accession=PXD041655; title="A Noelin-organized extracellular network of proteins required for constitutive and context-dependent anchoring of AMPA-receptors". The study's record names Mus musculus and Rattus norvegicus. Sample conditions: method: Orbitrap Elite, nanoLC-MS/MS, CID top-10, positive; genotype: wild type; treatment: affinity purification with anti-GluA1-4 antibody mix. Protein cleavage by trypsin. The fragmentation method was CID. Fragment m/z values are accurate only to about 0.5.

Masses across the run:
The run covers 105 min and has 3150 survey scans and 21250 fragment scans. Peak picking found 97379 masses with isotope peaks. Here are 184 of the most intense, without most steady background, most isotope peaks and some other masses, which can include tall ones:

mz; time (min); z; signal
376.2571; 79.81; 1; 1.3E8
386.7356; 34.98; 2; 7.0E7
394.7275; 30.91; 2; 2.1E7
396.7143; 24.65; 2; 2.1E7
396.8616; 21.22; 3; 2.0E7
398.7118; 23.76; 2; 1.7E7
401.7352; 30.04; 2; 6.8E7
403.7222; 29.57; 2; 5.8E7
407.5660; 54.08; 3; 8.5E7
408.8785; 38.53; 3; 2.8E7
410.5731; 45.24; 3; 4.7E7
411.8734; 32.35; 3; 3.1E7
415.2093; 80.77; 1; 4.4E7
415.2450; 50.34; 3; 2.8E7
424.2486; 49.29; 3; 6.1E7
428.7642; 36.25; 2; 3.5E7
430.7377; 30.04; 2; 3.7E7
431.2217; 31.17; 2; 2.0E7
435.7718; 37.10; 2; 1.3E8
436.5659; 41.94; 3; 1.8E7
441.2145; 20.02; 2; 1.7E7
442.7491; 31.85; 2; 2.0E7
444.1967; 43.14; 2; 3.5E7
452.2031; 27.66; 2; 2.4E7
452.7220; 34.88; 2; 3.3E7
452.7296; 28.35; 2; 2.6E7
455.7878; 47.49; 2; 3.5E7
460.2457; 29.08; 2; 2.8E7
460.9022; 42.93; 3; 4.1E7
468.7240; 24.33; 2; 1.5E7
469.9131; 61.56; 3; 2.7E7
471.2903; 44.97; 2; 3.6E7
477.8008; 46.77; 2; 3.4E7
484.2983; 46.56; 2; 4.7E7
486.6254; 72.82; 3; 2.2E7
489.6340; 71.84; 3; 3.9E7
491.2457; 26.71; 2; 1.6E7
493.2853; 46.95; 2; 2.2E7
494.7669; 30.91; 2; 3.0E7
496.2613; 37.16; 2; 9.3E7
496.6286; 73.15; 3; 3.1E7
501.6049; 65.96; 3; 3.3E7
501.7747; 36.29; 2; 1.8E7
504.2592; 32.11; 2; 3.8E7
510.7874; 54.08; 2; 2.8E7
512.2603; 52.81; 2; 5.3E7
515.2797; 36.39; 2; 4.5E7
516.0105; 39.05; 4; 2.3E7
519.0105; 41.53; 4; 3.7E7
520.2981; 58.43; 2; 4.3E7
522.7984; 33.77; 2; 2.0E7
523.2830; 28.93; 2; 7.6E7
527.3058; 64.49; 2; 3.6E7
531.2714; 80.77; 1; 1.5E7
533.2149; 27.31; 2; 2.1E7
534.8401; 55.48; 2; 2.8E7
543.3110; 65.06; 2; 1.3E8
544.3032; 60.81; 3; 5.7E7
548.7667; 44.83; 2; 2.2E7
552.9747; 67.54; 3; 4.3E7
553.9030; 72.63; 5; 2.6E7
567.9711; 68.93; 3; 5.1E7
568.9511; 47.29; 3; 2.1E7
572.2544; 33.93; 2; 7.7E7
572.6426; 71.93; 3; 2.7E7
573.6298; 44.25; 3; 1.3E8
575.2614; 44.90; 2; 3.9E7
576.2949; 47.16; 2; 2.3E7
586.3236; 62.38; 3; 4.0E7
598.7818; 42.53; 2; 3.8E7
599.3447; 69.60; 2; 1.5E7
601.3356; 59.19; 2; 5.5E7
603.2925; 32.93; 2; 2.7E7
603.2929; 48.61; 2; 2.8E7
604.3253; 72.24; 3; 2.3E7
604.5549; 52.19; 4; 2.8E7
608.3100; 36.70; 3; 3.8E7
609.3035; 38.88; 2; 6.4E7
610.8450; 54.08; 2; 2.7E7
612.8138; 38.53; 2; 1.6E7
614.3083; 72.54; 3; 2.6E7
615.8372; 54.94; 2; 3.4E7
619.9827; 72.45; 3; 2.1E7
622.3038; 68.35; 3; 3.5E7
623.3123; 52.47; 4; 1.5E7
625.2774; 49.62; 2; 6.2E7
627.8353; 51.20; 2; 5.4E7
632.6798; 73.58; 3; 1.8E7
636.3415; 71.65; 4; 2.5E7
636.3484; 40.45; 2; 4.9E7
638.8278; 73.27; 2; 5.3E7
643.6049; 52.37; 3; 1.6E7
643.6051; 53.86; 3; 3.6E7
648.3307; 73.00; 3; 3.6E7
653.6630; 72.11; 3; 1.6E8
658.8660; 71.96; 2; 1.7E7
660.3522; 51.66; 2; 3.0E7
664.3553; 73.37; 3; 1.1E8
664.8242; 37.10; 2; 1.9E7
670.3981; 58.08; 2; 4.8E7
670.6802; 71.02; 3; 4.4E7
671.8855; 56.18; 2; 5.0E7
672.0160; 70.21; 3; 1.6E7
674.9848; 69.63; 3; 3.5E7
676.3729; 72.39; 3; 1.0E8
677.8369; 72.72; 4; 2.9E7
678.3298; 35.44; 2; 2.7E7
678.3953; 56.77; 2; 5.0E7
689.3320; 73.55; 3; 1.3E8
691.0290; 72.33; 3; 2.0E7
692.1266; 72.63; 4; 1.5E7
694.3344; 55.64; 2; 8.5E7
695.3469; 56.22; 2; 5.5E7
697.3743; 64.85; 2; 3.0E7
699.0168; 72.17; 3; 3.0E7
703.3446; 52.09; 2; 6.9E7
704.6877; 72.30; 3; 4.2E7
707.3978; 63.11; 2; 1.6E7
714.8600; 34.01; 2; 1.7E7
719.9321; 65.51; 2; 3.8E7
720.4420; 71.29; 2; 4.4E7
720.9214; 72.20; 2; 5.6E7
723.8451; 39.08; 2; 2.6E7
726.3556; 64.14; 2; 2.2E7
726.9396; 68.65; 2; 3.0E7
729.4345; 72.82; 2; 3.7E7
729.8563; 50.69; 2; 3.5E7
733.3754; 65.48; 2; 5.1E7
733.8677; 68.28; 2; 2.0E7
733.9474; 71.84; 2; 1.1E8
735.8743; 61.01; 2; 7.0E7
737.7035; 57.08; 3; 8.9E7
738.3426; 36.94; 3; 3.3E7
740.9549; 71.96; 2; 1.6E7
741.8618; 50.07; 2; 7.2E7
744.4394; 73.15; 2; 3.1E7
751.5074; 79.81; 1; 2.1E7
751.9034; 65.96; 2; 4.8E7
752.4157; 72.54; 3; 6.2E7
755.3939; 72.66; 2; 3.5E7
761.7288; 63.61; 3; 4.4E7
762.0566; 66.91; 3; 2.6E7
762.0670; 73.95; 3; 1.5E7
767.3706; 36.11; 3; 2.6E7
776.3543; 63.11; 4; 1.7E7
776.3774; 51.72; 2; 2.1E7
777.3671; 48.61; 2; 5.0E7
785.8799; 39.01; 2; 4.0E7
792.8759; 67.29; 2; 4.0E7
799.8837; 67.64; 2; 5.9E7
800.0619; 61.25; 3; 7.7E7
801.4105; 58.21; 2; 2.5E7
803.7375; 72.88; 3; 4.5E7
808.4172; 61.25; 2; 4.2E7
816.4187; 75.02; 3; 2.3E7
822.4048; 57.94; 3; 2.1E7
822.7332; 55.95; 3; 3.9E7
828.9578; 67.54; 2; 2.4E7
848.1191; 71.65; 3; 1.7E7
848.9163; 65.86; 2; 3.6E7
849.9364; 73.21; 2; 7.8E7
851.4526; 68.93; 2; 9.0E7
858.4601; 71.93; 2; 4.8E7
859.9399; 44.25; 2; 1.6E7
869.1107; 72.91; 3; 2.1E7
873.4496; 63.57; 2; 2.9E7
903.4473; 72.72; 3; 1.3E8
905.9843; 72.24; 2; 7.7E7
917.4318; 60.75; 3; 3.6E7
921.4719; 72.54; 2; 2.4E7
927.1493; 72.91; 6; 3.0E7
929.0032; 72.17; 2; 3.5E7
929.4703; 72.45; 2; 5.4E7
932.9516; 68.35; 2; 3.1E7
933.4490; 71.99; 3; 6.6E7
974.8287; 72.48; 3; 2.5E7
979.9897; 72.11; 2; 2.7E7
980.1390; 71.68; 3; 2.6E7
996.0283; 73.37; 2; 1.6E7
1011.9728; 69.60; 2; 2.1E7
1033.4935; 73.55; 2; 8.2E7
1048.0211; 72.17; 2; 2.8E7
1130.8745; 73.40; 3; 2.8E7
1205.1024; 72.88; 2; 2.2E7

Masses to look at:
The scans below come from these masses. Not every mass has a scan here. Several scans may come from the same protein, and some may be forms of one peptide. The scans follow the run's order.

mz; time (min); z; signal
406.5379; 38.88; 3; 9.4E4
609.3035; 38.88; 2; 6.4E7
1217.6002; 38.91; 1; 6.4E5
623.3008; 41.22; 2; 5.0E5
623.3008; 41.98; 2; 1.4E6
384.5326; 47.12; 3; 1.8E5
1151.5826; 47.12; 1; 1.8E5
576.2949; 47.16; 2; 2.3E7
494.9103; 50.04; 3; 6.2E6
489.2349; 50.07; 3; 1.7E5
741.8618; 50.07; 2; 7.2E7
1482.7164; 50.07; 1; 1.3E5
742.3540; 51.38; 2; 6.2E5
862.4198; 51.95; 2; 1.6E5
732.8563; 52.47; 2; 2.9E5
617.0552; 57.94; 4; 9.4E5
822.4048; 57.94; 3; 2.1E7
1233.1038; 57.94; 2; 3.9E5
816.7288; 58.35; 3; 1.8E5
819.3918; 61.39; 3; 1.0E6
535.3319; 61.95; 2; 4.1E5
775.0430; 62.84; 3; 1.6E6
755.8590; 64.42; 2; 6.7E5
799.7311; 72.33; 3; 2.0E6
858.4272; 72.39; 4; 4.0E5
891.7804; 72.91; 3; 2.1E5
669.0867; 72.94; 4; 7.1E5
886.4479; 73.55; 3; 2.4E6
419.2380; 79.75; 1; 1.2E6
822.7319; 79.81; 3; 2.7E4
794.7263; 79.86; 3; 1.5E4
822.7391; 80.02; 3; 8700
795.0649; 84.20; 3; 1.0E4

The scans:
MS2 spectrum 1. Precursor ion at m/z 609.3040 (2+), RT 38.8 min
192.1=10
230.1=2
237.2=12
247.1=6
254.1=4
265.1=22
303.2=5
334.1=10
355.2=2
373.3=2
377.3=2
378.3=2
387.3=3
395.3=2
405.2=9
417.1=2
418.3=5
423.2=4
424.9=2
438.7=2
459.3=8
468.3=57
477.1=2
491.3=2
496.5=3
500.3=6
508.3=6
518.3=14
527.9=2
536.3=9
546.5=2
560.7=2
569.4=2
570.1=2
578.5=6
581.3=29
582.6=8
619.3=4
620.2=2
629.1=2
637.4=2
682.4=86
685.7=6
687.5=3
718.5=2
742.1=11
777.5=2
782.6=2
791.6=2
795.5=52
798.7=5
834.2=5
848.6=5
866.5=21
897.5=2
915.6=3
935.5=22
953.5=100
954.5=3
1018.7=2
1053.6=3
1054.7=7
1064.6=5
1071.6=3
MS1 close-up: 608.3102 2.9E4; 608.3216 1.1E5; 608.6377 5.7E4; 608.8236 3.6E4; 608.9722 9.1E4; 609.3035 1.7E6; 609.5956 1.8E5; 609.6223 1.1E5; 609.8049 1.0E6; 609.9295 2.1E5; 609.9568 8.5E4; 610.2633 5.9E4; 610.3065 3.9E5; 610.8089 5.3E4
First choice: YTSALTYDGVK
Match probability: 99%
From: Glutamate receptor 1 (Gria1, P23818)
Identified fragments:
| m/z | ion |
|---|---|
| 237.2 | a2 |
| 247.1 | b2-H2O |
| 265.1 | b2 |
| 303.2 | y3 |
| 334.1 | b3-H2O |
| 395.3 | a4 |
| 405.2 | b4-H2O |
| 418.3 | y4 |
| 423.2 | b4 |
| 468.3 | y9-H2O++ |
| 508.3 | a5 |
| 518.3 | b5-H2O |
| 527.9 | y10++ |
| 536.3 | b5 |
| 581.3 | y5 |
| 619.3 | b6-H2O |
| 620.2 | b6-H2O 13C |
| 637.4 | b6 |
| 682.4 | y6 |
| 777.5 | y7-H2O |
| 795.5 | y7 |
| 848.6 | y8-H2O |
| 866.5 | y8 |
| 915.6 | b8 |
| 935.5 | y9-H2O |
| 953.5 | y9 |
| 1053.6 | b10-H2O |
| 1054.7 | y10 |
| 1071.6 | b10 |

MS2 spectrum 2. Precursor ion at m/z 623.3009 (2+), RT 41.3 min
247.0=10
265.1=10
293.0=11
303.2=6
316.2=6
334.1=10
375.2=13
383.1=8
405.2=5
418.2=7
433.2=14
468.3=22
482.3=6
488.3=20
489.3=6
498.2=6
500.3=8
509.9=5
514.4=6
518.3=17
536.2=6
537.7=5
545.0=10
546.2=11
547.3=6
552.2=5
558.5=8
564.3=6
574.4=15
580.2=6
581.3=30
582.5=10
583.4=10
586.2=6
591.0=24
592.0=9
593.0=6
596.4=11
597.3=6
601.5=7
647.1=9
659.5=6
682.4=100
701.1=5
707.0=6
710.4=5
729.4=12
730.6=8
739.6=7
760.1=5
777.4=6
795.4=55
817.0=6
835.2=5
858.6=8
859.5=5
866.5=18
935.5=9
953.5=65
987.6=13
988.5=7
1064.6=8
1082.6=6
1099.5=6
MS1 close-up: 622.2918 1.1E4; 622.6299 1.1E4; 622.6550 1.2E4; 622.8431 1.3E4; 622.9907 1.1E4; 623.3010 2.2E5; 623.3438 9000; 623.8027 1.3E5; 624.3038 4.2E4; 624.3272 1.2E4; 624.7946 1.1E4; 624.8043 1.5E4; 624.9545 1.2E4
Against scan 1, this peptide measures about 27.99 Da heavier. Shared peaks include scan 1's y3, y4, y5, y6, y7, y8 and y9. Shifted by that mass: that scan's b2 to 293.0, b10 to 1099.5, y10 to 1082.6.
First choice: YT(fo)SALTYDGVK
Match probability: 75%
Other candidates: YTS(fo)ALTYDGVK [10%]; (fo)-YTSALTYDGVK [5%]
Same sequence; the site is what is uncertain.
From: Glutamate receptor 1 (Gria1, P23818)
Identified fragments (top candidate):
| m/z | ion |
|---|---|
| 265.1 | a2 |
| 293.0 | b2 |
| 303.2 | y3 |
| 418.2 | y4 |
| 433.2 | b4-H2O |
| 536.2 | a5 |
| 546.2 | b5-H2O |
| 581.3 | y5 |
| 682.4 | y6 |
| 777.4 | y7-H2O |
| 795.4 | y7 |
| 866.5 | y8 |
| 935.5 | y9-H2O |
| 953.5 | y9 |
| 1082.6 | y10 |
| 1099.5 | b10 |

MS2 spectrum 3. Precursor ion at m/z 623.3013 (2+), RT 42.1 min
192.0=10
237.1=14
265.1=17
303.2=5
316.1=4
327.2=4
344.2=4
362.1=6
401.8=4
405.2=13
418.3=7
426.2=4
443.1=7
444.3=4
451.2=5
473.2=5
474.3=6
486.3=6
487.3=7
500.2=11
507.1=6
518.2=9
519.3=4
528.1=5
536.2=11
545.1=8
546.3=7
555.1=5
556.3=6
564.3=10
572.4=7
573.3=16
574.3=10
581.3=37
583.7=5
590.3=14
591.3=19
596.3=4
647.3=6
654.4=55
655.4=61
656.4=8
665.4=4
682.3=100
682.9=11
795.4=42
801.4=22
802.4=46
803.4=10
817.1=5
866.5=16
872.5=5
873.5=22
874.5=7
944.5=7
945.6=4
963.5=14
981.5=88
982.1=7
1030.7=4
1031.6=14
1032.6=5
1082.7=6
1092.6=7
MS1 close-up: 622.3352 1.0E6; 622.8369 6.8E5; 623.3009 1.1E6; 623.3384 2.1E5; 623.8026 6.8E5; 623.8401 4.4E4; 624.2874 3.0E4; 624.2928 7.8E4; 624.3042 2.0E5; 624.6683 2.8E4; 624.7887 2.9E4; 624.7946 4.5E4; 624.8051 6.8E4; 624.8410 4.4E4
Relative to scan 1, the neutral mass is about 27.99 Da heavier. Recurring here: scan 1's b2, y3, y4, y5, y6, y7 and y8. Shifted by that mass: scan 1's b4 to 451.2, b5 to 564.3, y9 to 981.5, y10 to 1082.7.
First choice: YTS(fo)ALTYDGVK
Match probability: 90%
From: Glutamate receptor 1 (Gria1, P23818)
Identified fragments:
| m/z | ion |
|---|---|
| 237.1 | a2 |
| 265.1 | b2 |
| 303.2 | y3 |
| 362.1 | b3-H2O |
| 418.3 | y4 |
| 451.2 | b4 |
| 536.2 | a5 |
| 564.3 | b5 |
| 581.3 | y5 |
| 647.3 | b6-H2O |
| 682.3 | y6 |
| 795.4 | y7 |
| 866.5 | y8 |
| 963.5 | y9-H2O |
| 981.5 | y9 |
| 1082.7 | y10 |

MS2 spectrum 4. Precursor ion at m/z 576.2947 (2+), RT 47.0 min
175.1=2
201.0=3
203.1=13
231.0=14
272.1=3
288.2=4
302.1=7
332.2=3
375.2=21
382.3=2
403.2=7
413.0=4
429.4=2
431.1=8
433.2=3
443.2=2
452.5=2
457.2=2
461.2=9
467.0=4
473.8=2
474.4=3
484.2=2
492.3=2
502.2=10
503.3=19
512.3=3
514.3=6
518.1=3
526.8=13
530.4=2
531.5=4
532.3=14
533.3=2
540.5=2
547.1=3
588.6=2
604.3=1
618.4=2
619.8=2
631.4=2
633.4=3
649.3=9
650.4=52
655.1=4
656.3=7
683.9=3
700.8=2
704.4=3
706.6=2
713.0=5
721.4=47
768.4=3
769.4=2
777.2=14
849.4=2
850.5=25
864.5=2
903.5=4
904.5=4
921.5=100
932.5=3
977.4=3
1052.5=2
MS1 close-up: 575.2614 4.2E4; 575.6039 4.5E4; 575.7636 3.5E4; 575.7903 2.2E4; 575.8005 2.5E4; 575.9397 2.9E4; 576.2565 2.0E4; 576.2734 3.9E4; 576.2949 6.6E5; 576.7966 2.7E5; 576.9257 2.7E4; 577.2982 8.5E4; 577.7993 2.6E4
First choice: VMAEAFQSLR
Match probability: 99%
From: Glutamate receptor 1 (Gria1, P23818)
Identified fragments:
| m/z | ion |
|---|---|
| 175.1 | y1 |
| 203.1 | a2 |
| 231.0 | b2 |
| 288.2 | y2 |
| 302.1 | b3 |
| 375.2 | y3 |
| 403.2 | a4 |
| 431.1 | b4 |
| 461.2 | y8++ |
| 484.2 | b5-H2O |
| 502.2 | b5 |
| 503.3 | y4 |
| 526.8 | y9++ |
| 633.4 | y5-NH3 |
| 649.3 | b6 |
| 650.4 | y5 |
| 704.4 | y6-NH3 |
| 721.4 | y6 |
| 777.2 | b7 |
| 850.5 | y7 |
| 864.5 | b8 |
| 903.5 | y8-H2O |
| 904.5 | y8-NH3 |
| 921.5 | y8 |
| 977.4 | b9 |
| 1052.5 | y9 |

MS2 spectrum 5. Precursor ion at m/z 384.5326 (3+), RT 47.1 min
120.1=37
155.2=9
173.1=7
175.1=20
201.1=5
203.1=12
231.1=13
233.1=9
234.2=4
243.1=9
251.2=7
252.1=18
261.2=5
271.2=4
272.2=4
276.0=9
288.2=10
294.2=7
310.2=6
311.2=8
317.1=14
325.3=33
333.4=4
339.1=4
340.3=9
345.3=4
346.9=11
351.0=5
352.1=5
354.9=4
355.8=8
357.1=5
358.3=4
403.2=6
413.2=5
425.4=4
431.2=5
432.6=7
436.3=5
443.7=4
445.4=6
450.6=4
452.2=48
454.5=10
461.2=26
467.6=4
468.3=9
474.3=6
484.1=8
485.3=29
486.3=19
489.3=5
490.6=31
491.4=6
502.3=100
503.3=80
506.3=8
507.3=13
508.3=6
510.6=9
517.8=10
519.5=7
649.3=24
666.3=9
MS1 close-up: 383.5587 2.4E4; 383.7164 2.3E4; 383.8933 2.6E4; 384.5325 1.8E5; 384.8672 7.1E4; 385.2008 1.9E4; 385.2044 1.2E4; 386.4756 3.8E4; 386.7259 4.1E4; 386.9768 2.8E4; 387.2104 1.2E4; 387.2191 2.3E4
The same neutral mass as scan 4, in a different charge state and at about the same time. The peaks in common include that scan's b2, b4, b5, b6, y1, y2, y4 and y8++.
First choice: VMAEAFQSLR
Match probability: 99%
From: Glutamate receptor 1 (Gria1, P23818)
Identified fragments:
| m/z | ion |
|---|---|
| 120.1 | F immonium |
| 175.1 | y1 |
| 203.1 | a2 |
| 231.1 | b2 |
| 271.2 | y2-NH3 |
| 288.2 | y2 |
| 325.3 | b6++ |
| 413.2 | b4-H2O |
| 431.2 | b4 |
| 452.2 | y8-H2O++ |
| 461.2 | y8++ |
| 485.3 | y4-H2O |
| 502.3 | b5 |
| 503.3 | y4 |
| 517.8 | y9-H2O++ |
| 649.3 | b6 |

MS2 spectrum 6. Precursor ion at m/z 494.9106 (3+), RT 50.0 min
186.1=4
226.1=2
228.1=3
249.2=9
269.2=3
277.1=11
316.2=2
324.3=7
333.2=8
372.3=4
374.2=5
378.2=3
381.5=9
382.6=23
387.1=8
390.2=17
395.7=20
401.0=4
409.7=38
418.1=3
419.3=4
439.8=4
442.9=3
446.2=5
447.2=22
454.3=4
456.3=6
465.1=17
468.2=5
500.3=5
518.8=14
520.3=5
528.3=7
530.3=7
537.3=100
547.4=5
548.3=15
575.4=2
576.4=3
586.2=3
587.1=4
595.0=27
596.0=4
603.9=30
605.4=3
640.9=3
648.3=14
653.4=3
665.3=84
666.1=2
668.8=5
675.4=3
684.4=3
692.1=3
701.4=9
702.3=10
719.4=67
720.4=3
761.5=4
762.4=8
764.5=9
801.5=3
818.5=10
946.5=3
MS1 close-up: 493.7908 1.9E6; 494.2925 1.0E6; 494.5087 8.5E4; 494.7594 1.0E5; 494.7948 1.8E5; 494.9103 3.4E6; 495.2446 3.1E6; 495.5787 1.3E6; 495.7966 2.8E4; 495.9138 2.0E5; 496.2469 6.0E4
First choice: FEGLTGNVQFNEK
Match probability: 99%
From: Glutamate receptor 1 (Gria1, P23818)
Identified fragments:
| m/z | ion |
|---|---|
| 249.2 | a2 |
| 277.1 | b2 |
| 382.6 | y6++ |
| 390.2 | y3 |
| 409.7 | b8++ |
| 439.8 | y7++ |
| 447.2 | b4 |
| 468.2 | y8++ |
| 518.8 | y9++ |
| 530.3 | b5-H2O |
| 537.3 | y4 |
| 547.4 | b10++ |
| 548.3 | b5 |
| 575.4 | y10++ |
| 603.9 | y11++ |
| 605.4 | b6 |
| 648.3 | y5-NH3 |
| 665.3 | y5 |
| 701.4 | b7-H2O |
| 702.3 | b7-NH3 |
| 719.4 | b7 |
| 720.4 | b7 13C |
| 764.5 | y6 |
| 818.5 | b8 |
| 946.5 | b9 |

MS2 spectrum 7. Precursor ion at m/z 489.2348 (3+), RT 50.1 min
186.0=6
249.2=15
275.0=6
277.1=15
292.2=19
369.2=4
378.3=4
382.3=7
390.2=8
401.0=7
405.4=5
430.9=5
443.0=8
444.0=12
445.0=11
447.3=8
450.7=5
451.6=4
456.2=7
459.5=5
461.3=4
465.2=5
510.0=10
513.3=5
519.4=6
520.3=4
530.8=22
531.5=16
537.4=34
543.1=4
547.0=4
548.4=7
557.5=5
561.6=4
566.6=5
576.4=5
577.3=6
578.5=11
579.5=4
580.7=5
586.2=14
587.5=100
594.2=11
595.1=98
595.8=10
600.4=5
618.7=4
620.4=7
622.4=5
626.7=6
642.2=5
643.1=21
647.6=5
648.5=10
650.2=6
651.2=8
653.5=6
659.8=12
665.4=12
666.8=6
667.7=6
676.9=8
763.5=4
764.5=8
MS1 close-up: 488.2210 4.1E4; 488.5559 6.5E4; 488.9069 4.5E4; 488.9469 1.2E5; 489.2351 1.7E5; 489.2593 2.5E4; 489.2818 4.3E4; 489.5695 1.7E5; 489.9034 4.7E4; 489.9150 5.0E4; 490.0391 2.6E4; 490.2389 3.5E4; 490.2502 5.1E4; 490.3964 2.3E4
Compared with scan 6, the neutral mass is about 17.03 Da lighter. Shared peaks include scan 6's b2, b4, b5, y3, y4, y5 and y6. Moved by the same mass, divided by the ion's charge: scan 6's y11++ to 595.1.
First choice: FEGLTGN(-nh3)VQFNEK
Match probability: 70%
From: Glutamate receptor 1 (Gria1, P23818), if the peptide is right
Identified fragments:
| m/z | ion |
|---|---|
| 249.2 | a2 |
| 277.1 | b2 |
| 390.2 | y3 |
| 447.3 | b4 |
| 537.4 | y4 |
| 548.4 | b5 |
| 595.1 | y11++ |
| 648.5 | y5-NH3 |
| 659.8 | y12++ |
| 665.4 | y5 |
| 764.5 | y6 |

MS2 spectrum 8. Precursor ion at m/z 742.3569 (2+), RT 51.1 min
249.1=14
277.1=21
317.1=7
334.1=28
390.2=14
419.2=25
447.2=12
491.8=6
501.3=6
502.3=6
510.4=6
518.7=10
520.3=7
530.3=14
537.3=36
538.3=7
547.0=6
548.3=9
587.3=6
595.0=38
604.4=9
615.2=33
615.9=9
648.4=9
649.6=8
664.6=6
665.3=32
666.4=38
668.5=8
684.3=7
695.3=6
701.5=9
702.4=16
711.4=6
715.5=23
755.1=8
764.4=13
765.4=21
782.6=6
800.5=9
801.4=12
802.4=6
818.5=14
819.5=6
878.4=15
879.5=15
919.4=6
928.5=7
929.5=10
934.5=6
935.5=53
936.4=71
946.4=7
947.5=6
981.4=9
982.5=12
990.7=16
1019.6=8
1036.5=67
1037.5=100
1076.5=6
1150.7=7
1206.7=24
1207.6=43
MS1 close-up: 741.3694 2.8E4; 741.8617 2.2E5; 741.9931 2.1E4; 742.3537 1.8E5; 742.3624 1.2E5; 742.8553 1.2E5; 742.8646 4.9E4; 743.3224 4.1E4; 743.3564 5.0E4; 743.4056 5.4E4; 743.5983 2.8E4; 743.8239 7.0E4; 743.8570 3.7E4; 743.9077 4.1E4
Compared with scan 6, the neutral mass is about 0.99 Da heavier. Recurring here: that scan's b2, b4, b5, b8, y3 and y4.
First choice: FEGLTGNVQ(deam)FNEK
Match probability: 55%
Other candidates: FEGLTGNVQFN(deam)EK [25%]; FEGLTGN(deam)VQFNEK [10%]
Same sequence; the site is what is uncertain.
From: Glutamate receptor 1 (Gria1, P23818)
Identified fragments (top candidate):
| m/z | ion |
|---|---|
| 249.1 | a2 |
| 277.1 | b2 |
| 317.1 | b3-NH3 |
| 334.1 | b3 |
| 390.2 | y3 |
| 419.2 | a4 |
| 447.2 | b4 |
| 510.4 | y9-H2O++ |
| 530.3 | b5-H2O |
| 537.3 | y4 |
| 538.3 | y4 13C |
| 548.3 | b5 |
| 587.3 | b6-H2O |
| 604.4 | y11++ |
| 648.4 | y5-H2O |
| 666.4 | y5 |
| 702.4 | b7-NH3 |
| 765.4 | y6 |
| 800.5 | b8-H2O |
| 801.4 | b8-NH3 |
| 802.4 | b8-NH3 13C |
| 818.5 | b8 |
| 819.5 | b8 13C |
| 879.5 | y7 |
| 929.5 | b9-H2O |
| 936.4 | y8 |
| 947.5 | b9 |
| 1019.6 | y9-H2O |
| 1037.5 | y9 |
| 1076.5 | b10-H2O |
| 1150.7 | y10 |
| 1207.6 | y11 |

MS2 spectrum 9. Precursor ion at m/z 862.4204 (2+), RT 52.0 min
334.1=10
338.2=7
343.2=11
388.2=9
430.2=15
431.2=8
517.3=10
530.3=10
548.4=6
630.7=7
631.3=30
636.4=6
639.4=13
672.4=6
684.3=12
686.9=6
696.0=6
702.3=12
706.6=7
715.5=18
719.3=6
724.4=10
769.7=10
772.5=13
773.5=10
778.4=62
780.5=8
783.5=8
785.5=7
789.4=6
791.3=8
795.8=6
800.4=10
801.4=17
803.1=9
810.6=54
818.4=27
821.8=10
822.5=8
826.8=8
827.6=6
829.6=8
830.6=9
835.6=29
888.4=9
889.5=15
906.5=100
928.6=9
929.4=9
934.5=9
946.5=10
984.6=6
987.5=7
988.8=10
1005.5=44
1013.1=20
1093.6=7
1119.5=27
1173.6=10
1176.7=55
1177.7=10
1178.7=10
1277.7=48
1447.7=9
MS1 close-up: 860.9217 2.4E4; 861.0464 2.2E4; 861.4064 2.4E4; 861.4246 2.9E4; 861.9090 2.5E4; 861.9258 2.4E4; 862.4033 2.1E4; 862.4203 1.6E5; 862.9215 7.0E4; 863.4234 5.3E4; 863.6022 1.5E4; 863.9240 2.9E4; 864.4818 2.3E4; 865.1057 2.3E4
Against scan 6, the neutral mass is about 241.12 Da heavier. The peaks in common include scan 6's b5, b7, b8 and b9. Shifted by that mass, divided by the ion's charge: that scan's y3 to 631.3 (y5 here), y4 to 778.4 (y6 here), y5 to 906.5 (y7 here), y6 to 1005.5 (y8 here), y9++ to 639.4 (y11++ here).
First choice: FEGLTGNVQFNEK(fo)GR
Match probability: 90%
From: Glutamate receptor 1 (Gria1, P23818)
Identified fragments:
| m/z | ion |
|---|---|
| 334.1 | b3 |
| 388.2 | y3 |
| 430.2 | b4-NH3 |
| 517.3 | y4 |
| 530.3 | b5-H2O |
| 548.4 | b5 |
| 631.3 | y5 |
| 639.4 | y11++ |
| 686.9 | y12-H2O++ |
| 696.0 | y12++ |
| 702.3 | b7-NH3 |
| 715.5 | y13-H2O++ |
| 719.3 | b7 |
| 724.4 | y13++ |
| 778.4 | y6 |
| 789.4 | y14++ |
| 800.4 | b8-H2O |
| 801.4 | b8-NH3 |
| 818.4 | b8 |
| 888.4 | y7-H2O |
| 889.5 | y7-NH3 |
| 906.5 | y7 |
| 929.4 | b9-NH3 |
| 946.5 | b9 |
| 987.5 | y8-H2O |
| 1005.5 | y8 |
| 1093.6 | b10 |
| 1119.5 | y9 |
| 1176.7 | y10 |
| 1177.7 | y10 13C |
| 1277.7 | y11 |
| 1447.7 | y13 |

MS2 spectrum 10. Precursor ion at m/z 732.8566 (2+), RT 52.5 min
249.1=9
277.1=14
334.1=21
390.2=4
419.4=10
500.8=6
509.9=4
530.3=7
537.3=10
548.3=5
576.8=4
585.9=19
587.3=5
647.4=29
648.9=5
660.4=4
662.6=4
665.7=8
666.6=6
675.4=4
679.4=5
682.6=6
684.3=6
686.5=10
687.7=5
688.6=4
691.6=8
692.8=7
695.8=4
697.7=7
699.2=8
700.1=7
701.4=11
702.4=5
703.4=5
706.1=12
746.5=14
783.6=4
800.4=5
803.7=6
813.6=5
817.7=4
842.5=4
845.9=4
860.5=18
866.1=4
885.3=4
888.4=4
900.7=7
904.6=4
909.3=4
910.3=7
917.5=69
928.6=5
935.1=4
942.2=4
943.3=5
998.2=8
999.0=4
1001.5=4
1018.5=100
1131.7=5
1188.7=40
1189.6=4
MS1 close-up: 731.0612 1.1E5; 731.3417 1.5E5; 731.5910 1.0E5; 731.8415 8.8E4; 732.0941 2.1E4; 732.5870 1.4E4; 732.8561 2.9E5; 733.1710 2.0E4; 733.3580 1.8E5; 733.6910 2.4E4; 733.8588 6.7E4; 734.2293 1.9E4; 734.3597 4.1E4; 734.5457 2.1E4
First choice: none found

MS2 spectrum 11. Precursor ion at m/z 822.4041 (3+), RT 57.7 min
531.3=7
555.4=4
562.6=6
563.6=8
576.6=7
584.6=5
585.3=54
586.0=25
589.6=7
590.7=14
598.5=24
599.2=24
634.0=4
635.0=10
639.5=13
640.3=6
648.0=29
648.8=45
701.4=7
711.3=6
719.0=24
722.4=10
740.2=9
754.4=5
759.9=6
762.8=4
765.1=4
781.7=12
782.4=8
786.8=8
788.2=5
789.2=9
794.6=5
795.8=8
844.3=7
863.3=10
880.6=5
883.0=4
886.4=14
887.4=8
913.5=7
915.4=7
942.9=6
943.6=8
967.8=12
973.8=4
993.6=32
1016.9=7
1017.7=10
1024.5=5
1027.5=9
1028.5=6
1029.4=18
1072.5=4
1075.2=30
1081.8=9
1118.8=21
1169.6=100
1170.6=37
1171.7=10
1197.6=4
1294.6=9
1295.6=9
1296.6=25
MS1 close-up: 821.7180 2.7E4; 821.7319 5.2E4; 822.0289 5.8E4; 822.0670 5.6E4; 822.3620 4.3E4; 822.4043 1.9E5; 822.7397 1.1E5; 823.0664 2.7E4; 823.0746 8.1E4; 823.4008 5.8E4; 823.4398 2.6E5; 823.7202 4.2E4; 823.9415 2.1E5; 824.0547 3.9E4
First choice: RGNAGDC(cam)LANPAVPWGQGIDIQR
Match probability: 99%
From: Glutamate receptor 1 (Gria1, P23818)
Identified fragments:
| m/z | ion |
|---|---|
| 531.3 | y4 |
| 563.6 | b11++ |
| 585.3 | y10++ |
| 599.2 | b12++ |
| 635.0 | y11++ |
| 648.8 | b13++ |
| 701.4 | y6 |
| 719.0 | y13++ |
| 844.3 | b8 |
| 883.0 | b17++ |
| 886.4 | y8 |
| 887.4 | y8 13C |
| 915.4 | b9 |
| 967.8 | b19++ |
| 1029.4 | b10 |
| 1072.5 | y9 |
| 1081.8 | b21++ |
| 1169.6 | y10 |
| 1170.6 | y10 13C |
| 1197.6 | b12 |
| 1296.6 | b13 |

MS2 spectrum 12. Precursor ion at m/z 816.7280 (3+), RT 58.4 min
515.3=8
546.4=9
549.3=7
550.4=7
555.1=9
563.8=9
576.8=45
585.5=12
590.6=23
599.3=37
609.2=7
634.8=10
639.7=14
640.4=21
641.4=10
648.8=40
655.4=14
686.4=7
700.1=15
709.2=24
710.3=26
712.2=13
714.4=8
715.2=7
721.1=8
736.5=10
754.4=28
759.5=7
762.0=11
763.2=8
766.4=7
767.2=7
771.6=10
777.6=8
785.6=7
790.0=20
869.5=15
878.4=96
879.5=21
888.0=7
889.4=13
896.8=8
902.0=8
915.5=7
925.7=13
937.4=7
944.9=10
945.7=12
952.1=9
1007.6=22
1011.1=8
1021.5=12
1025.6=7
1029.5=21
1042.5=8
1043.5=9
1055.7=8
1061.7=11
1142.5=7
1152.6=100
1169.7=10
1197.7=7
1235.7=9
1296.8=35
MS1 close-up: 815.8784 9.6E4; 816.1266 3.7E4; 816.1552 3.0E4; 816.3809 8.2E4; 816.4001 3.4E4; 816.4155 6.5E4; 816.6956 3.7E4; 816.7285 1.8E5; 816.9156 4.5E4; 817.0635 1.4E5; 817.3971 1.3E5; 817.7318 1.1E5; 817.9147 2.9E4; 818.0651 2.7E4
First choice: RGNAGDC(cam)LANPAVPWGQGIDIQ(-nh3)R
Match probability: 20%
Other candidates: RGNAGDC(cam)LANPAVPWGQ(-nh3)GIDIQR [15%]
Same sequence; the site is what is uncertain.
From: Glutamate receptor 1 (Gria1, P23818), if the peptide is right
Identified fragments (top candidate):
| m/z | ion |
|---|---|
| 515.3 | b10++ |
| 563.8 | b11++ |
| 576.8 | y10++ |
| 590.6 | b12-H2O++ |
| 599.3 | b12++ |
| 648.8 | b13++ |
| 710.3 | y13++ |
| 714.4 | b7-NH3 |
| 869.5 | y8 |
| 915.5 | b9 |
| 1029.5 | b10 |
| 1055.7 | y9 |
| 1152.6 | y10 |
| 1197.7 | b12 |
| 1296.8 | b13 |

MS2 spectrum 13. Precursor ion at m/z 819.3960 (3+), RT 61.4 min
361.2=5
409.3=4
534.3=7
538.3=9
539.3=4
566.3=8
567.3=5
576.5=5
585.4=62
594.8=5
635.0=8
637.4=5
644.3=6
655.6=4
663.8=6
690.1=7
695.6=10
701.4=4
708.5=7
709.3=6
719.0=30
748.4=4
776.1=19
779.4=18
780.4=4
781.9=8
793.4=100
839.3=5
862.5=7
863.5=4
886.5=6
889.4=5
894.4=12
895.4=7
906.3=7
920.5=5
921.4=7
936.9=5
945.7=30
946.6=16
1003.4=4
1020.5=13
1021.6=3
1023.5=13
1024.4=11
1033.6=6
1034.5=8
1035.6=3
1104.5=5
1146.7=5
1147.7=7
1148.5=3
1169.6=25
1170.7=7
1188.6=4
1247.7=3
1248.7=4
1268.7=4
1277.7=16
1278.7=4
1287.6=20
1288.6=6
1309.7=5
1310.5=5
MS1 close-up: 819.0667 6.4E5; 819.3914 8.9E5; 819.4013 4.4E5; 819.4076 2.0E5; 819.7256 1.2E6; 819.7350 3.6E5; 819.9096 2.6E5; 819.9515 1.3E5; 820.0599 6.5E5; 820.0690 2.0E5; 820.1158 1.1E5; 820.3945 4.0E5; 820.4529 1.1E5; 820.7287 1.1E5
First choice: RGNAGDC(triox)LANPAVPWGQGIDIQR
Match probability: 35%
From: Glutamate receptor 1 (Gria1, P23818), if the peptide is right
Identified fragments:
| m/z | ion |
|---|---|
| 585.4 | y10++ |
| 594.8 | b12++ |
| 635.0 | y11++ |
| 701.4 | y6 |
| 719.0 | y13++ |
| 776.1 | y14++ |
| 886.5 | y8 |
| 889.4 | b9-NH3 |
| 906.3 | b9 |
| 1003.4 | b10-NH3 |
| 1020.5 | b10 |
| 1021.6 | b10 13C |
| 1169.6 | y10 |
| 1170.7 | y10 13C |
| 1188.6 | b12 |
| 1268.7 | y11 |
| 1287.6 | b13 |
| 1288.6 | b13 13C |

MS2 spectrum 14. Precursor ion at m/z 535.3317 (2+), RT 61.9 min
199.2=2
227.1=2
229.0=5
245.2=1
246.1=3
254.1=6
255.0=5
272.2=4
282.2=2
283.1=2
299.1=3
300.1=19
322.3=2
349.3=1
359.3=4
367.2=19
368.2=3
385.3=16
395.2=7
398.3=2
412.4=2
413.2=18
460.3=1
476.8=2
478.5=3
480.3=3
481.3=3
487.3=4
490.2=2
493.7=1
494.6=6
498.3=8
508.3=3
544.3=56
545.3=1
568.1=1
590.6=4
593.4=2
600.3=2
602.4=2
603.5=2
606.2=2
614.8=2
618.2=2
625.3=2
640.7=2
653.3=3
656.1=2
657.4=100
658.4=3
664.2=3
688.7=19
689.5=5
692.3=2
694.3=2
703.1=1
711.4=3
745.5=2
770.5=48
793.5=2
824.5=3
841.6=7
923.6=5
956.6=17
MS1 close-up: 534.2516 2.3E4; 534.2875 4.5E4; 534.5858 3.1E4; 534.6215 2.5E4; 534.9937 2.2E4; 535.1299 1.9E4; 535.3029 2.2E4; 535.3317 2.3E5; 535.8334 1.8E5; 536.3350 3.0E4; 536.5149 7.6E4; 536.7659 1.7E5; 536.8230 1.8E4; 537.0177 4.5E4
First choice: LN(deam)AILGQIVK
Match probability: 99%
From: Glutamate receptor 1 (Gria1, P23818)
Identified fragments:
| m/z | ion |
|---|---|
| 229.0 | b2 |
| 246.1 | y2 |
| 272.2 | a3 |
| 300.1 | b3 |
| 359.3 | y3 |
| 385.3 | a4 |
| 395.2 | b4-H2O |
| 413.2 | b4 |
| 487.3 | y4 |
| 498.3 | a5 |
| 508.3 | b5-H2O |
| 544.3 | y5 |
| 545.3 | y5 13C |
| 657.4 | y6 |
| 658.4 | y6 13C |
| 711.4 | b7 |
| 770.5 | y7 |
| 841.6 | y8 |
| 923.6 | b9 |
| 956.6 | y9 |

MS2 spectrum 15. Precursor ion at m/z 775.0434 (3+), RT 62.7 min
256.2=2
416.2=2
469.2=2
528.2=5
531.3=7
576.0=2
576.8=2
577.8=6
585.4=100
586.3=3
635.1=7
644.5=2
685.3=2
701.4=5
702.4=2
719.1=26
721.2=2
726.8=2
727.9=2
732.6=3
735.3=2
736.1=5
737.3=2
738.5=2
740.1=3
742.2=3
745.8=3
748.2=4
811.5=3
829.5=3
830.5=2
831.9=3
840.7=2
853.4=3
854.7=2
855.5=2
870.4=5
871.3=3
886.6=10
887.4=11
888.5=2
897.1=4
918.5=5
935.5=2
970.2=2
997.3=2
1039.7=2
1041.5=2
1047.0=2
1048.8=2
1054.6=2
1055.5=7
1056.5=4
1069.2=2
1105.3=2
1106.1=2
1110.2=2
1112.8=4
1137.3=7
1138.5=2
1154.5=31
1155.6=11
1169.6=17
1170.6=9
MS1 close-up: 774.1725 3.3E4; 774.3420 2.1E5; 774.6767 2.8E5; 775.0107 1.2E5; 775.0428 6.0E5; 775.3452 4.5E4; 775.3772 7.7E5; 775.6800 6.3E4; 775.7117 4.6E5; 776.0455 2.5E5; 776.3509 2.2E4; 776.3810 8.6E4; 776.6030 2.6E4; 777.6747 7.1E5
Against scan 11, this peptide measures about 142.08 Da lighter. Recurring here: that scan's y4, y6, y8, y10, y10++, y11++ and y13++. Shifted by that mass, divided by the ion's charge: scan 11's b10 to 887.4 (b9 here), b13 to 1154.5 (b12 here), b13++ to 577.8 (b12++ here), b19++ to 897.1 (b18++ here).
First choice: GNAGDC(pam)LANPAVPWGQGIDIQR
Match probability: 60%
From: Glutamate receptor 1 (Gria1, P23818), if the peptide is right
Identified fragments:
| m/z | ion |
|---|---|
| 416.2 | y3 |
| 531.3 | y4 |
| 577.8 | b12++ |
| 585.4 | y10++ |
| 635.1 | y11++ |
| 701.4 | y6 |
| 719.1 | y13++ |
| 829.5 | y7 |
| 830.5 | y7 13C |
| 870.4 | b9-NH3 |
| 871.3 | b9-NH3 13C |
| 886.6 | y8 |
| 887.4 | b9 |
| 888.5 | b9 13C |
| 897.1 | b18++ |
| 1054.6 | y9-H2O |
| 1154.5 | b12 |
| 1155.6 | b12 13C |
| 1169.6 | y10 |
| 1170.6 | y10 13C |

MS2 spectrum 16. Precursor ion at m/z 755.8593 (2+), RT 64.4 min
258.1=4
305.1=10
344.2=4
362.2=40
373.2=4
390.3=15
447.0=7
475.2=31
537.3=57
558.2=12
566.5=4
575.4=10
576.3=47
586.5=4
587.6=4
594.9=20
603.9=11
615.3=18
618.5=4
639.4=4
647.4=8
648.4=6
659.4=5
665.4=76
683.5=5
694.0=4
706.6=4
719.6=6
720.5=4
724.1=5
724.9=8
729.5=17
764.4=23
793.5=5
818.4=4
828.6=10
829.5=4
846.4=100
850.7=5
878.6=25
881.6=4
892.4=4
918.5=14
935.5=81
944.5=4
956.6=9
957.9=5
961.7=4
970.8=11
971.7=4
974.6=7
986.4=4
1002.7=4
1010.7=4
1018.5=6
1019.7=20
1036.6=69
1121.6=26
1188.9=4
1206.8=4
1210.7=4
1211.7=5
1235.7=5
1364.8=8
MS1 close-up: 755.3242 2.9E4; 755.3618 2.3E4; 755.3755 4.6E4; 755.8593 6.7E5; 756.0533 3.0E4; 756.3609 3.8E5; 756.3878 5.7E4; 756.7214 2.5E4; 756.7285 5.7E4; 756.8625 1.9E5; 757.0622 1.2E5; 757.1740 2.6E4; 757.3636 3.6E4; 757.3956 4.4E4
Relative to scan 6, this peptide measures about 27.99 Da heavier. Recurring here: scan 6's y3, y4, y5, y6, y10++ and y11++. Moved by the same mass: scan 6's b2 to 305.1, b4 to 475.2, b5 to 576.3, b8 to 846.4, b9 to 974.6.
First choice: (fo)-FEGLTGNVQFNEK
Match probability: 90%
From: Glutamate receptor 1 (Gria1, P23818)
Identified fragments:
| m/z | ion |
|---|---|
| 258.1 | y2-H2O |
| 305.1 | b2 |
| 344.2 | b3-H2O |
| 362.2 | b3 |
| 373.2 | y3-NH3 |
| 390.3 | y3 |
| 475.2 | b4 |
| 537.3 | y4 |
| 558.2 | b5-H2O |
| 575.4 | y10++ |
| 576.3 | b5 |
| 594.9 | y11-H2O++ |
| 603.9 | y11++ |
| 615.3 | b6-H2O |
| 647.4 | y5-H2O |
| 665.4 | y5 |
| 729.5 | b7-H2O |
| 764.4 | y6 |
| 828.6 | b8-H2O |
| 846.4 | b8 |
| 878.6 | y7 |
| 918.5 | y8-NH3 |
| 935.5 | y8 |
| 956.6 | b9-H2O |
| 974.6 | b9 |
| 1018.5 | y9-H2O |
| 1036.6 | y9 |
| 1121.6 | b10 |
| 1206.8 | y11 |
| 1235.7 | b11 |
| 1364.8 | b12 |

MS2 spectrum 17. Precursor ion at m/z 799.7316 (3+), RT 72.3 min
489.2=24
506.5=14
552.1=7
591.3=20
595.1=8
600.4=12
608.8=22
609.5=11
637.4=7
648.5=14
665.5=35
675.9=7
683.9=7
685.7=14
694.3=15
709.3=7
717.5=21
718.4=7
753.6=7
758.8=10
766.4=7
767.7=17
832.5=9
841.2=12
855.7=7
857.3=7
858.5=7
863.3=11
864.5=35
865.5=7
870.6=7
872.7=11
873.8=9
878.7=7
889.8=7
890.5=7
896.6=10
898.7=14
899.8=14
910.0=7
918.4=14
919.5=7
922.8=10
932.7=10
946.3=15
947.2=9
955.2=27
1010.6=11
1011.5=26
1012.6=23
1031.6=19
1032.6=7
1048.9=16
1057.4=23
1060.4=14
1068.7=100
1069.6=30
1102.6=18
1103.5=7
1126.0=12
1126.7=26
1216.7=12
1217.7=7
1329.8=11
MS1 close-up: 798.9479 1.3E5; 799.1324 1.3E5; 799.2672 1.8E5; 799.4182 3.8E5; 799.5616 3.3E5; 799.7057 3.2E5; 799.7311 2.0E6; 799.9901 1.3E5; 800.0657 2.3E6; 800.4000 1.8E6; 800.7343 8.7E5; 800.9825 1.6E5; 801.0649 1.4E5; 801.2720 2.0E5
First choice: NGIGYHYILANLGFM(ox)DIDLNK
Match probability: 99%
From: Glutamate receptor 1 (Gria1, P23818)
Identified fragments:
| m/z | ion |
|---|---|
| 489.2 | y4 |
| 506.5 | y8++ |
| 552.1 | b10++ |
| 591.3 | y10++ |
| 608.8 | b11++ |
| 648.5 | y11++ |
| 665.5 | b12++ |
| 683.9 | y12++ |
| 694.3 | b13++ |
| 717.5 | y6 |
| 718.4 | y6 13C |
| 767.7 | b14++ |
| 841.2 | b15++ |
| 864.5 | y7 |
| 865.5 | y7 13C |
| 878.7 | y15++ |
| 898.7 | b16++ |
| 918.4 | b8 |
| 919.5 | b8 13C |
| 955.2 | b17++ |
| 1011.5 | y8 |
| 1031.6 | b9 |
| 1032.6 | b9 13C |
| 1057.4 | y18++ |
| 1068.7 | y9 |
| 1069.6 | y9 13C |
| 1102.6 | b10 |
| 1103.5 | b10 13C |
| 1126.0 | b20++ |
| 1216.7 | b11 |
| 1217.7 | b11 13C |
| 1329.8 | b12 |

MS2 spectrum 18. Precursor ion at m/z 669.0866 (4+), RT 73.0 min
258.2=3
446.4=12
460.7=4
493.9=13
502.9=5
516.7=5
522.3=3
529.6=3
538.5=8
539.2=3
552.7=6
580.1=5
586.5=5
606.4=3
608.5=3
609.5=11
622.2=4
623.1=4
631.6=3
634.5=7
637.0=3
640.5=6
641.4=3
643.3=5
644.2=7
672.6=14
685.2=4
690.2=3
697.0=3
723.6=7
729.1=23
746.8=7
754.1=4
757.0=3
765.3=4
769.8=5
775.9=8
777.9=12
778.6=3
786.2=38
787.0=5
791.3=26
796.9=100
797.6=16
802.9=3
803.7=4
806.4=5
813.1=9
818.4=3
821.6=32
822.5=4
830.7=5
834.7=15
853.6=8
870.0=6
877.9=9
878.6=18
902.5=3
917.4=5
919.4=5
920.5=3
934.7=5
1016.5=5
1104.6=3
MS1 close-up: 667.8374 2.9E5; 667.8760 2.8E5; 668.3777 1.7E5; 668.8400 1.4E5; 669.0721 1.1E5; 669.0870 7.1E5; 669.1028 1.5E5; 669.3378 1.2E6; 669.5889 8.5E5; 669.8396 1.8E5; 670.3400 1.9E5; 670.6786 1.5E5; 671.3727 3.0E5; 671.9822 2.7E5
Compared with scan 17, the neutral mass is about 276.14 Da heavier. Moved by the same mass, divided by the ion's charge: that scan's y10++ to 729.1 (y12++ here), y11++ to 786.2 (y13++ here), y12++ to 821.6 (y14++ here).
First choice: N(deam)GIGYHYILANLGFM(ox)DIDLNKFK
Match probability: 90%
From: Glutamate receptor 1 (Gria1, P23818)
Identified fragments:
| m/z | ion |
|---|---|
| 258.2 | a3 |
| 609.5 | b11++ |
| 643.3 | b6 |
| 672.6 | y11++ |
| 729.1 | y12++ |
| 777.9 | y19+++ |
| 786.2 | y13++ |
| 796.9 | y20+++ |
| 806.4 | b7 |
| 821.6 | y14++ |
| 834.7 | y21+++ |
| 877.9 | y15++ |
| 919.4 | b8 |
| 920.5 | b8 13C |
| 934.7 | y16++ |

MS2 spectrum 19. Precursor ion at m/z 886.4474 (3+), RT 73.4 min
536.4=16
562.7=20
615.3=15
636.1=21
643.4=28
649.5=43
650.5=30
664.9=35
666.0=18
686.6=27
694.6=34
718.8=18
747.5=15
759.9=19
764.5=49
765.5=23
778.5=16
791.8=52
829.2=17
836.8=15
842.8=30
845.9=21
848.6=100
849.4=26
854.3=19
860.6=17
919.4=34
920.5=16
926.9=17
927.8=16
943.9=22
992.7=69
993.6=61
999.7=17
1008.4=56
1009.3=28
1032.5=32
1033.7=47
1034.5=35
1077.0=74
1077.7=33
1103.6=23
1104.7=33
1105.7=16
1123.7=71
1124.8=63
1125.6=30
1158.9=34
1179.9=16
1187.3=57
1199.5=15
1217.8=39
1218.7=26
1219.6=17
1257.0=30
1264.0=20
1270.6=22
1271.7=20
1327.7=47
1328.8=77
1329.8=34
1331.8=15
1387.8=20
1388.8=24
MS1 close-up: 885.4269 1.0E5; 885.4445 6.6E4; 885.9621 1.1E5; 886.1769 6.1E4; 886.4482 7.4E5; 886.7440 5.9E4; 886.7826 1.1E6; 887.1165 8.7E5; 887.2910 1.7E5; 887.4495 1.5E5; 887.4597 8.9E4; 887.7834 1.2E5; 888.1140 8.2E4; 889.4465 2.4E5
Against scan 18, the neutral mass is about 16.00 Da lighter. The peaks in common include that scan's b6 and b8. Moved by the same mass, divided by the ion's charge: that scan's y16++ to 926.9, y20+++ to 791.8, y21+++ to 829.2.
First choice: N(deam)GIGYHYILANLGFMDIDLNKFK
Match probability: 50%
Other candidates: NGIGYHYILAN(deam)LGFMDIDLNKFK [5%]
Same sequence; the site is what is uncertain.
From: Glutamate receptor 1 (Gria1, P23818), if the peptide is right
Identified fragments (top candidate):
| m/z | ion |
|---|---|
| 536.4 | y4 |
| 636.1 | y10++ |
| 643.4 | b6 |
| 649.5 | y5 |
| 694.6 | b13++ |
| 747.5 | y6-NH3 |
| 764.5 | y6 |
| 765.5 | y6 13C |
| 791.8 | y20+++ |
| 829.2 | y21+++ |
| 848.6 | y22+++ |
| 860.6 | y7-NH3 |
| 919.4 | b8 |
| 920.5 | b8 13C |
| 926.9 | y16++ |
| 992.7 | y8 |
| 1008.4 | y17++ |
| 1032.5 | b9 |
| 1077.0 | y18++ |
| 1103.6 | b10 |
| 1123.7 | y9 |
| 1124.8 | y9 13C |
| 1217.8 | b11 |
| 1218.7 | b11 13C |
| 1270.6 | y10 |
| 1327.7 | y11 |
| 1387.8 | b13 |

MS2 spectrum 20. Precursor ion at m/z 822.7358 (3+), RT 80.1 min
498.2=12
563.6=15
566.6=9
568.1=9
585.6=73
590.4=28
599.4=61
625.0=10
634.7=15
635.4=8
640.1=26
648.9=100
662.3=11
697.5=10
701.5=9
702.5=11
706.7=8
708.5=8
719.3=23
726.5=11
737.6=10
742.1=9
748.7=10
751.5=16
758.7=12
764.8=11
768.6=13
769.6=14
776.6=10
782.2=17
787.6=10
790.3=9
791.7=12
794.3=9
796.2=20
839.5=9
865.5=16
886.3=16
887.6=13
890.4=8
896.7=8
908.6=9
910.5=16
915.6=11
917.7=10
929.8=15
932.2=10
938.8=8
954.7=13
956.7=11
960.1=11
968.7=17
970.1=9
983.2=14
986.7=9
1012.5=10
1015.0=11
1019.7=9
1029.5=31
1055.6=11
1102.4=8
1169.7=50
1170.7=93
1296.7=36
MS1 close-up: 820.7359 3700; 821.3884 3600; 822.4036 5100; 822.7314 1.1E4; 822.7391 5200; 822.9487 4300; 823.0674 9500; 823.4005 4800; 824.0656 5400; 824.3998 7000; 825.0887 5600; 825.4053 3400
First choice: RGNAGDC(cam)LANPAVPWGQGVEIER
Match probability: 60%
Other candidates: RGNAGDC(cam)LANPAVPWGQ(deam)GIDIQR [20%]
Different peptides fit this precursor.
From: Glutamate receptor 2 (Gria2, P23819), if the peptide is right
Identified fragments (top candidate):
| m/z | ion |
|---|---|
| 599.4 | b12++ |
| 635.4 | y11++ |
| 648.9 | b13++ |
| 697.5 | b14++ |
| 702.5 | y6 |
| 776.6 | y14++ |
| 887.6 | y8 |
| 915.6 | b9 |
| 1012.5 | b10-NH3 |
| 1029.5 | b10 |
| 1055.6 | y9-H2O |
| 1170.7 | y10 |
| 1296.7 | b13 |

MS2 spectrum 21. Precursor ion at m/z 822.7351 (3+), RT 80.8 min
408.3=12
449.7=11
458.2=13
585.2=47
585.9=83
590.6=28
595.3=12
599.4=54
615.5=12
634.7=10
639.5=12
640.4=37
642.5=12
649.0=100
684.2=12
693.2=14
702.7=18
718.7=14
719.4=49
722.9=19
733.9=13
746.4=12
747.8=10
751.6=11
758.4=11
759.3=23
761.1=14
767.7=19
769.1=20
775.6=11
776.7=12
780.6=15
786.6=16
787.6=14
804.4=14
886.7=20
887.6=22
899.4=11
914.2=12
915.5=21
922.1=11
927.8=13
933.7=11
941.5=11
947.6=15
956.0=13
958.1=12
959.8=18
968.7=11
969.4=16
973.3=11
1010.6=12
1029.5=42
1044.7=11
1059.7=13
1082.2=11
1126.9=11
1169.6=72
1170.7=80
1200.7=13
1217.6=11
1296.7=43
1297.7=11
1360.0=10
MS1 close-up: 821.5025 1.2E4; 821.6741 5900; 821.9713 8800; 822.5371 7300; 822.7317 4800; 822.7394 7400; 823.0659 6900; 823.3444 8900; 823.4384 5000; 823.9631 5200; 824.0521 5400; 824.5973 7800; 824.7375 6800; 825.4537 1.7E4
First choice: RGNAGDC(cam)LANPAVPWGQGVEIER
Match probability: 80%
From: Glutamate receptor 2 (Gria2, P23819), if the peptide is right
Identified fragments:
| m/z | ion |
|---|---|
| 585.9 | y10++ |
| 599.4 | b12++ |
| 649.0 | b13++ |
| 719.4 | y13++ |
| 776.7 | y14++ |
| 887.6 | y8 |
| 915.5 | b9 |
| 1029.5 | b10 |
| 1082.2 | b21++ |
| 1170.7 | y10 |
| 1296.7 | b13 |
| 1297.7 | b13 13C |

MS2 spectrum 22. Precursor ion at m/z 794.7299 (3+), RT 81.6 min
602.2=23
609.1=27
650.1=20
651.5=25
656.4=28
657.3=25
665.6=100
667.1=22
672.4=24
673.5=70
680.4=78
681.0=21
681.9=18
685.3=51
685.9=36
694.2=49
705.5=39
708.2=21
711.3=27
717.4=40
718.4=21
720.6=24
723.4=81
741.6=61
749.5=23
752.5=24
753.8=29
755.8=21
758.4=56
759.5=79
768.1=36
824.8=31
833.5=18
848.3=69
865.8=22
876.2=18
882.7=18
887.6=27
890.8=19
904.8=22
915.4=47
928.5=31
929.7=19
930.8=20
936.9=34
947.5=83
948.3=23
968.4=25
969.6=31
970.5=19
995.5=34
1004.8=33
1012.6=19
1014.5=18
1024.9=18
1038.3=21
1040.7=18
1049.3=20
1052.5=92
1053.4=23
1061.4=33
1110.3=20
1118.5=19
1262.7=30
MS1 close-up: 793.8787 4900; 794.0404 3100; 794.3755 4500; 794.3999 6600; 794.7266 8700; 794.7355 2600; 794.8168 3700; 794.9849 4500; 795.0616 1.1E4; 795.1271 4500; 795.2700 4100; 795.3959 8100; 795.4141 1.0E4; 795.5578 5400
Relative to scan 17, this peptide measures about 15.01 Da lighter. The peaks in common include scan 17's b14++ and y6. Shifted by that mass, divided by the ion's charge: scan 17's b15++ to 833.5, b17++ to 947.5, b20++ to 1118.5.
First choice: N(deam)GIGYHYILANLGFMDIDLNK
Match probability: 85%
Other candidates: NGIGYHYILAN(deam)LGFMDIDLNK [10%]
Same sequence; the site is what is uncertain.
From: Glutamate receptor 1 (Gria1, P23818)
Identified fragments (top candidate):
| m/z | ion |
|---|---|
| 602.2 | y5 |
| 717.4 | y6 |
| 718.4 | y6 13C |
| 768.1 | b14++ |
| 833.5 | b15++ |
| 848.3 | y7 |
| 947.5 | b17++ |
| 995.5 | y8 |
| 1004.8 | b18++ |
| 1014.5 | b9-H2O |
| 1049.3 | y18++ |
| 1052.5 | y9 |
| 1053.4 | y9 13C |
| 1061.4 | b19++ |
| 1118.5 | b20++ |

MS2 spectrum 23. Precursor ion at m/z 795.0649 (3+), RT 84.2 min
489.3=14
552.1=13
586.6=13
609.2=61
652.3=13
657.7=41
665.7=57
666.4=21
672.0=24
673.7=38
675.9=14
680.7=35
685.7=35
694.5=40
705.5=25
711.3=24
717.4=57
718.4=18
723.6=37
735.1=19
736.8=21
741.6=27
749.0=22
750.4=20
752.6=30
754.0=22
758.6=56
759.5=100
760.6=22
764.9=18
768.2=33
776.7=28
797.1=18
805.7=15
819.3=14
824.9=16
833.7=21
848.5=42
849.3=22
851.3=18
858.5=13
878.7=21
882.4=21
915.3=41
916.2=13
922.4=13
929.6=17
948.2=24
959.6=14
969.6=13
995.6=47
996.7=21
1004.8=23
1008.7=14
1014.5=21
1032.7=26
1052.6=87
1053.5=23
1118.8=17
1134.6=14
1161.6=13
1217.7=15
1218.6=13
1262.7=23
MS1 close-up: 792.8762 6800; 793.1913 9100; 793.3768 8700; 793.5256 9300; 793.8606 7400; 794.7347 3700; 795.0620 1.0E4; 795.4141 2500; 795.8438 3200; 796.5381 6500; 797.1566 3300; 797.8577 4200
First choice: N(deam)GIGYHYILANLGFMDIDLNK as its M+1 isotope
Match probability: 85%
From: Glutamate receptor 1 (Gria1, P23818)
Identified fragments:
| m/z | ion |
|---|---|
| 489.3 | y4 |
| 609.2 | b11++ |
| 675.9 | y12++ |
| 694.5 | b13++ |
| 717.4 | y6 |
| 718.4 | y6 13C |
| 768.2 | b14++ |
| 833.7 | b15++ |
| 848.5 | y7 |
| 849.3 | y7 13C |
| 995.6 | y8 |
| 996.7 | y8 13C |
| 1032.7 | b9 |
| 1052.6 | y9 |
| 1053.5 | y9 13C |
| 1118.8 | b20++ |
| 1217.7 | b11 |
| 1218.6 | b11 13C |

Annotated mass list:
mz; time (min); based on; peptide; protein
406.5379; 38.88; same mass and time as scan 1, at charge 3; YTSALTYDGVK; Gria1
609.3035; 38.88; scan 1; YTSALTYDGVK; Gria1
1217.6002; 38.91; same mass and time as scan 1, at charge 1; YTSALTYDGVK; Gria1
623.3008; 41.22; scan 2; YT(fo)SALTYDGVK (site uncertain); Gria1
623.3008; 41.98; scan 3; YTS(fo)ALTYDGVK; Gria1
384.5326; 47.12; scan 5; VMAEAFQSLR; Gria1
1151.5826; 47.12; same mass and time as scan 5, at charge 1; VMAEAFQSLR; Gria1
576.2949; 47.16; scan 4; VMAEAFQSLR; Gria1
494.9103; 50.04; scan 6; FEGLTGNVQFNEK; Gria1
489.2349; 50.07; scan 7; FEGLTGN(-nh3)VQFNEK (uncertain); Gria1, if the peptide is right
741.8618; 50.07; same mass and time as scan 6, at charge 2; FEGLTGNVQFNEK; Gria1
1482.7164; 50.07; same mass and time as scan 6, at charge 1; FEGLTGNVQFNEK; Gria1
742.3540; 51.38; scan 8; FEGLTGNVQ(deam)FNEK (site uncertain); Gria1
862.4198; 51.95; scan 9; FEGLTGNVQFNEK(fo)GR; Gria1
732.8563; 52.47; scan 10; not assigned; -
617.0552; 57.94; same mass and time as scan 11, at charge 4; RGNAGDC(cam)LANPAVPWGQGIDIQR; Gria1
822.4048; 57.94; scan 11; RGNAGDC(cam)LANPAVPWGQGIDIQR; Gria1
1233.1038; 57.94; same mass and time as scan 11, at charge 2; RGNAGDC(cam)LANPAVPWGQGIDIQR; Gria1
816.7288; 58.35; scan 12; RGNAGDC(cam)LANPAVPWGQGIDIQ(-nh3)R (only a guess); Gria1, if the peptide is right
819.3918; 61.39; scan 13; RGNAGDC(triox)LANPAVPWGQGIDIQR (only a guess); Gria1, if the peptide is right
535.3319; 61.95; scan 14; LN(deam)AILGQIVK; Gria1
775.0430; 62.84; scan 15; GNAGDC(pam)LANPAVPWGQGIDIQR (uncertain); Gria1, if the peptide is right
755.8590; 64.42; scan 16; (fo)-FEGLTGNVQFNEK; Gria1
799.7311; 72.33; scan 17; NGIGYHYILANLGFM(ox)DIDLNK; Gria1
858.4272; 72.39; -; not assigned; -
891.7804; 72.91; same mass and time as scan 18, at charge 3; N(deam)GIGYHYILANLGFM(ox)DIDLNKFK; Gria1
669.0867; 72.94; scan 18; N(deam)GIGYHYILANLGFM(ox)DIDLNKFK; Gria1
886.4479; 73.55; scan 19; N(deam)GIGYHYILANLGFMDIDLNKFK (uncertain); Gria1, if the peptide is right
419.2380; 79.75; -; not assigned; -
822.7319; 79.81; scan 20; RGNAGDC(cam)LANPAVPWGQGVEIER (uncertain); Gria2, if the peptide is right
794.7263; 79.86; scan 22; N(deam)GIGYHYILANLGFMDIDLNK (site uncertain); Gria1
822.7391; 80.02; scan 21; RGNAGDC(cam)LANPAVPWGQGVEIER (uncertain); Gria2, if the peptide is right
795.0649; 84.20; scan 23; N(deam)GIGYHYILANLGFMDIDLNK as its M+1 isotope; Gria1

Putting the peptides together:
- Scans 1, 2, 3, 4, 5, 6, 8, 9, 11, 14, 16, 17, 18, 22 and 23: 8 peptides of Glutamate receptor 1 (Gria1, P23818). These scans cover residues 209-218, 222-244, 288-308, 317-339 and 346-360 of its 907 residues. Scans 7, 12, 13, 15 and 19 may belong here too.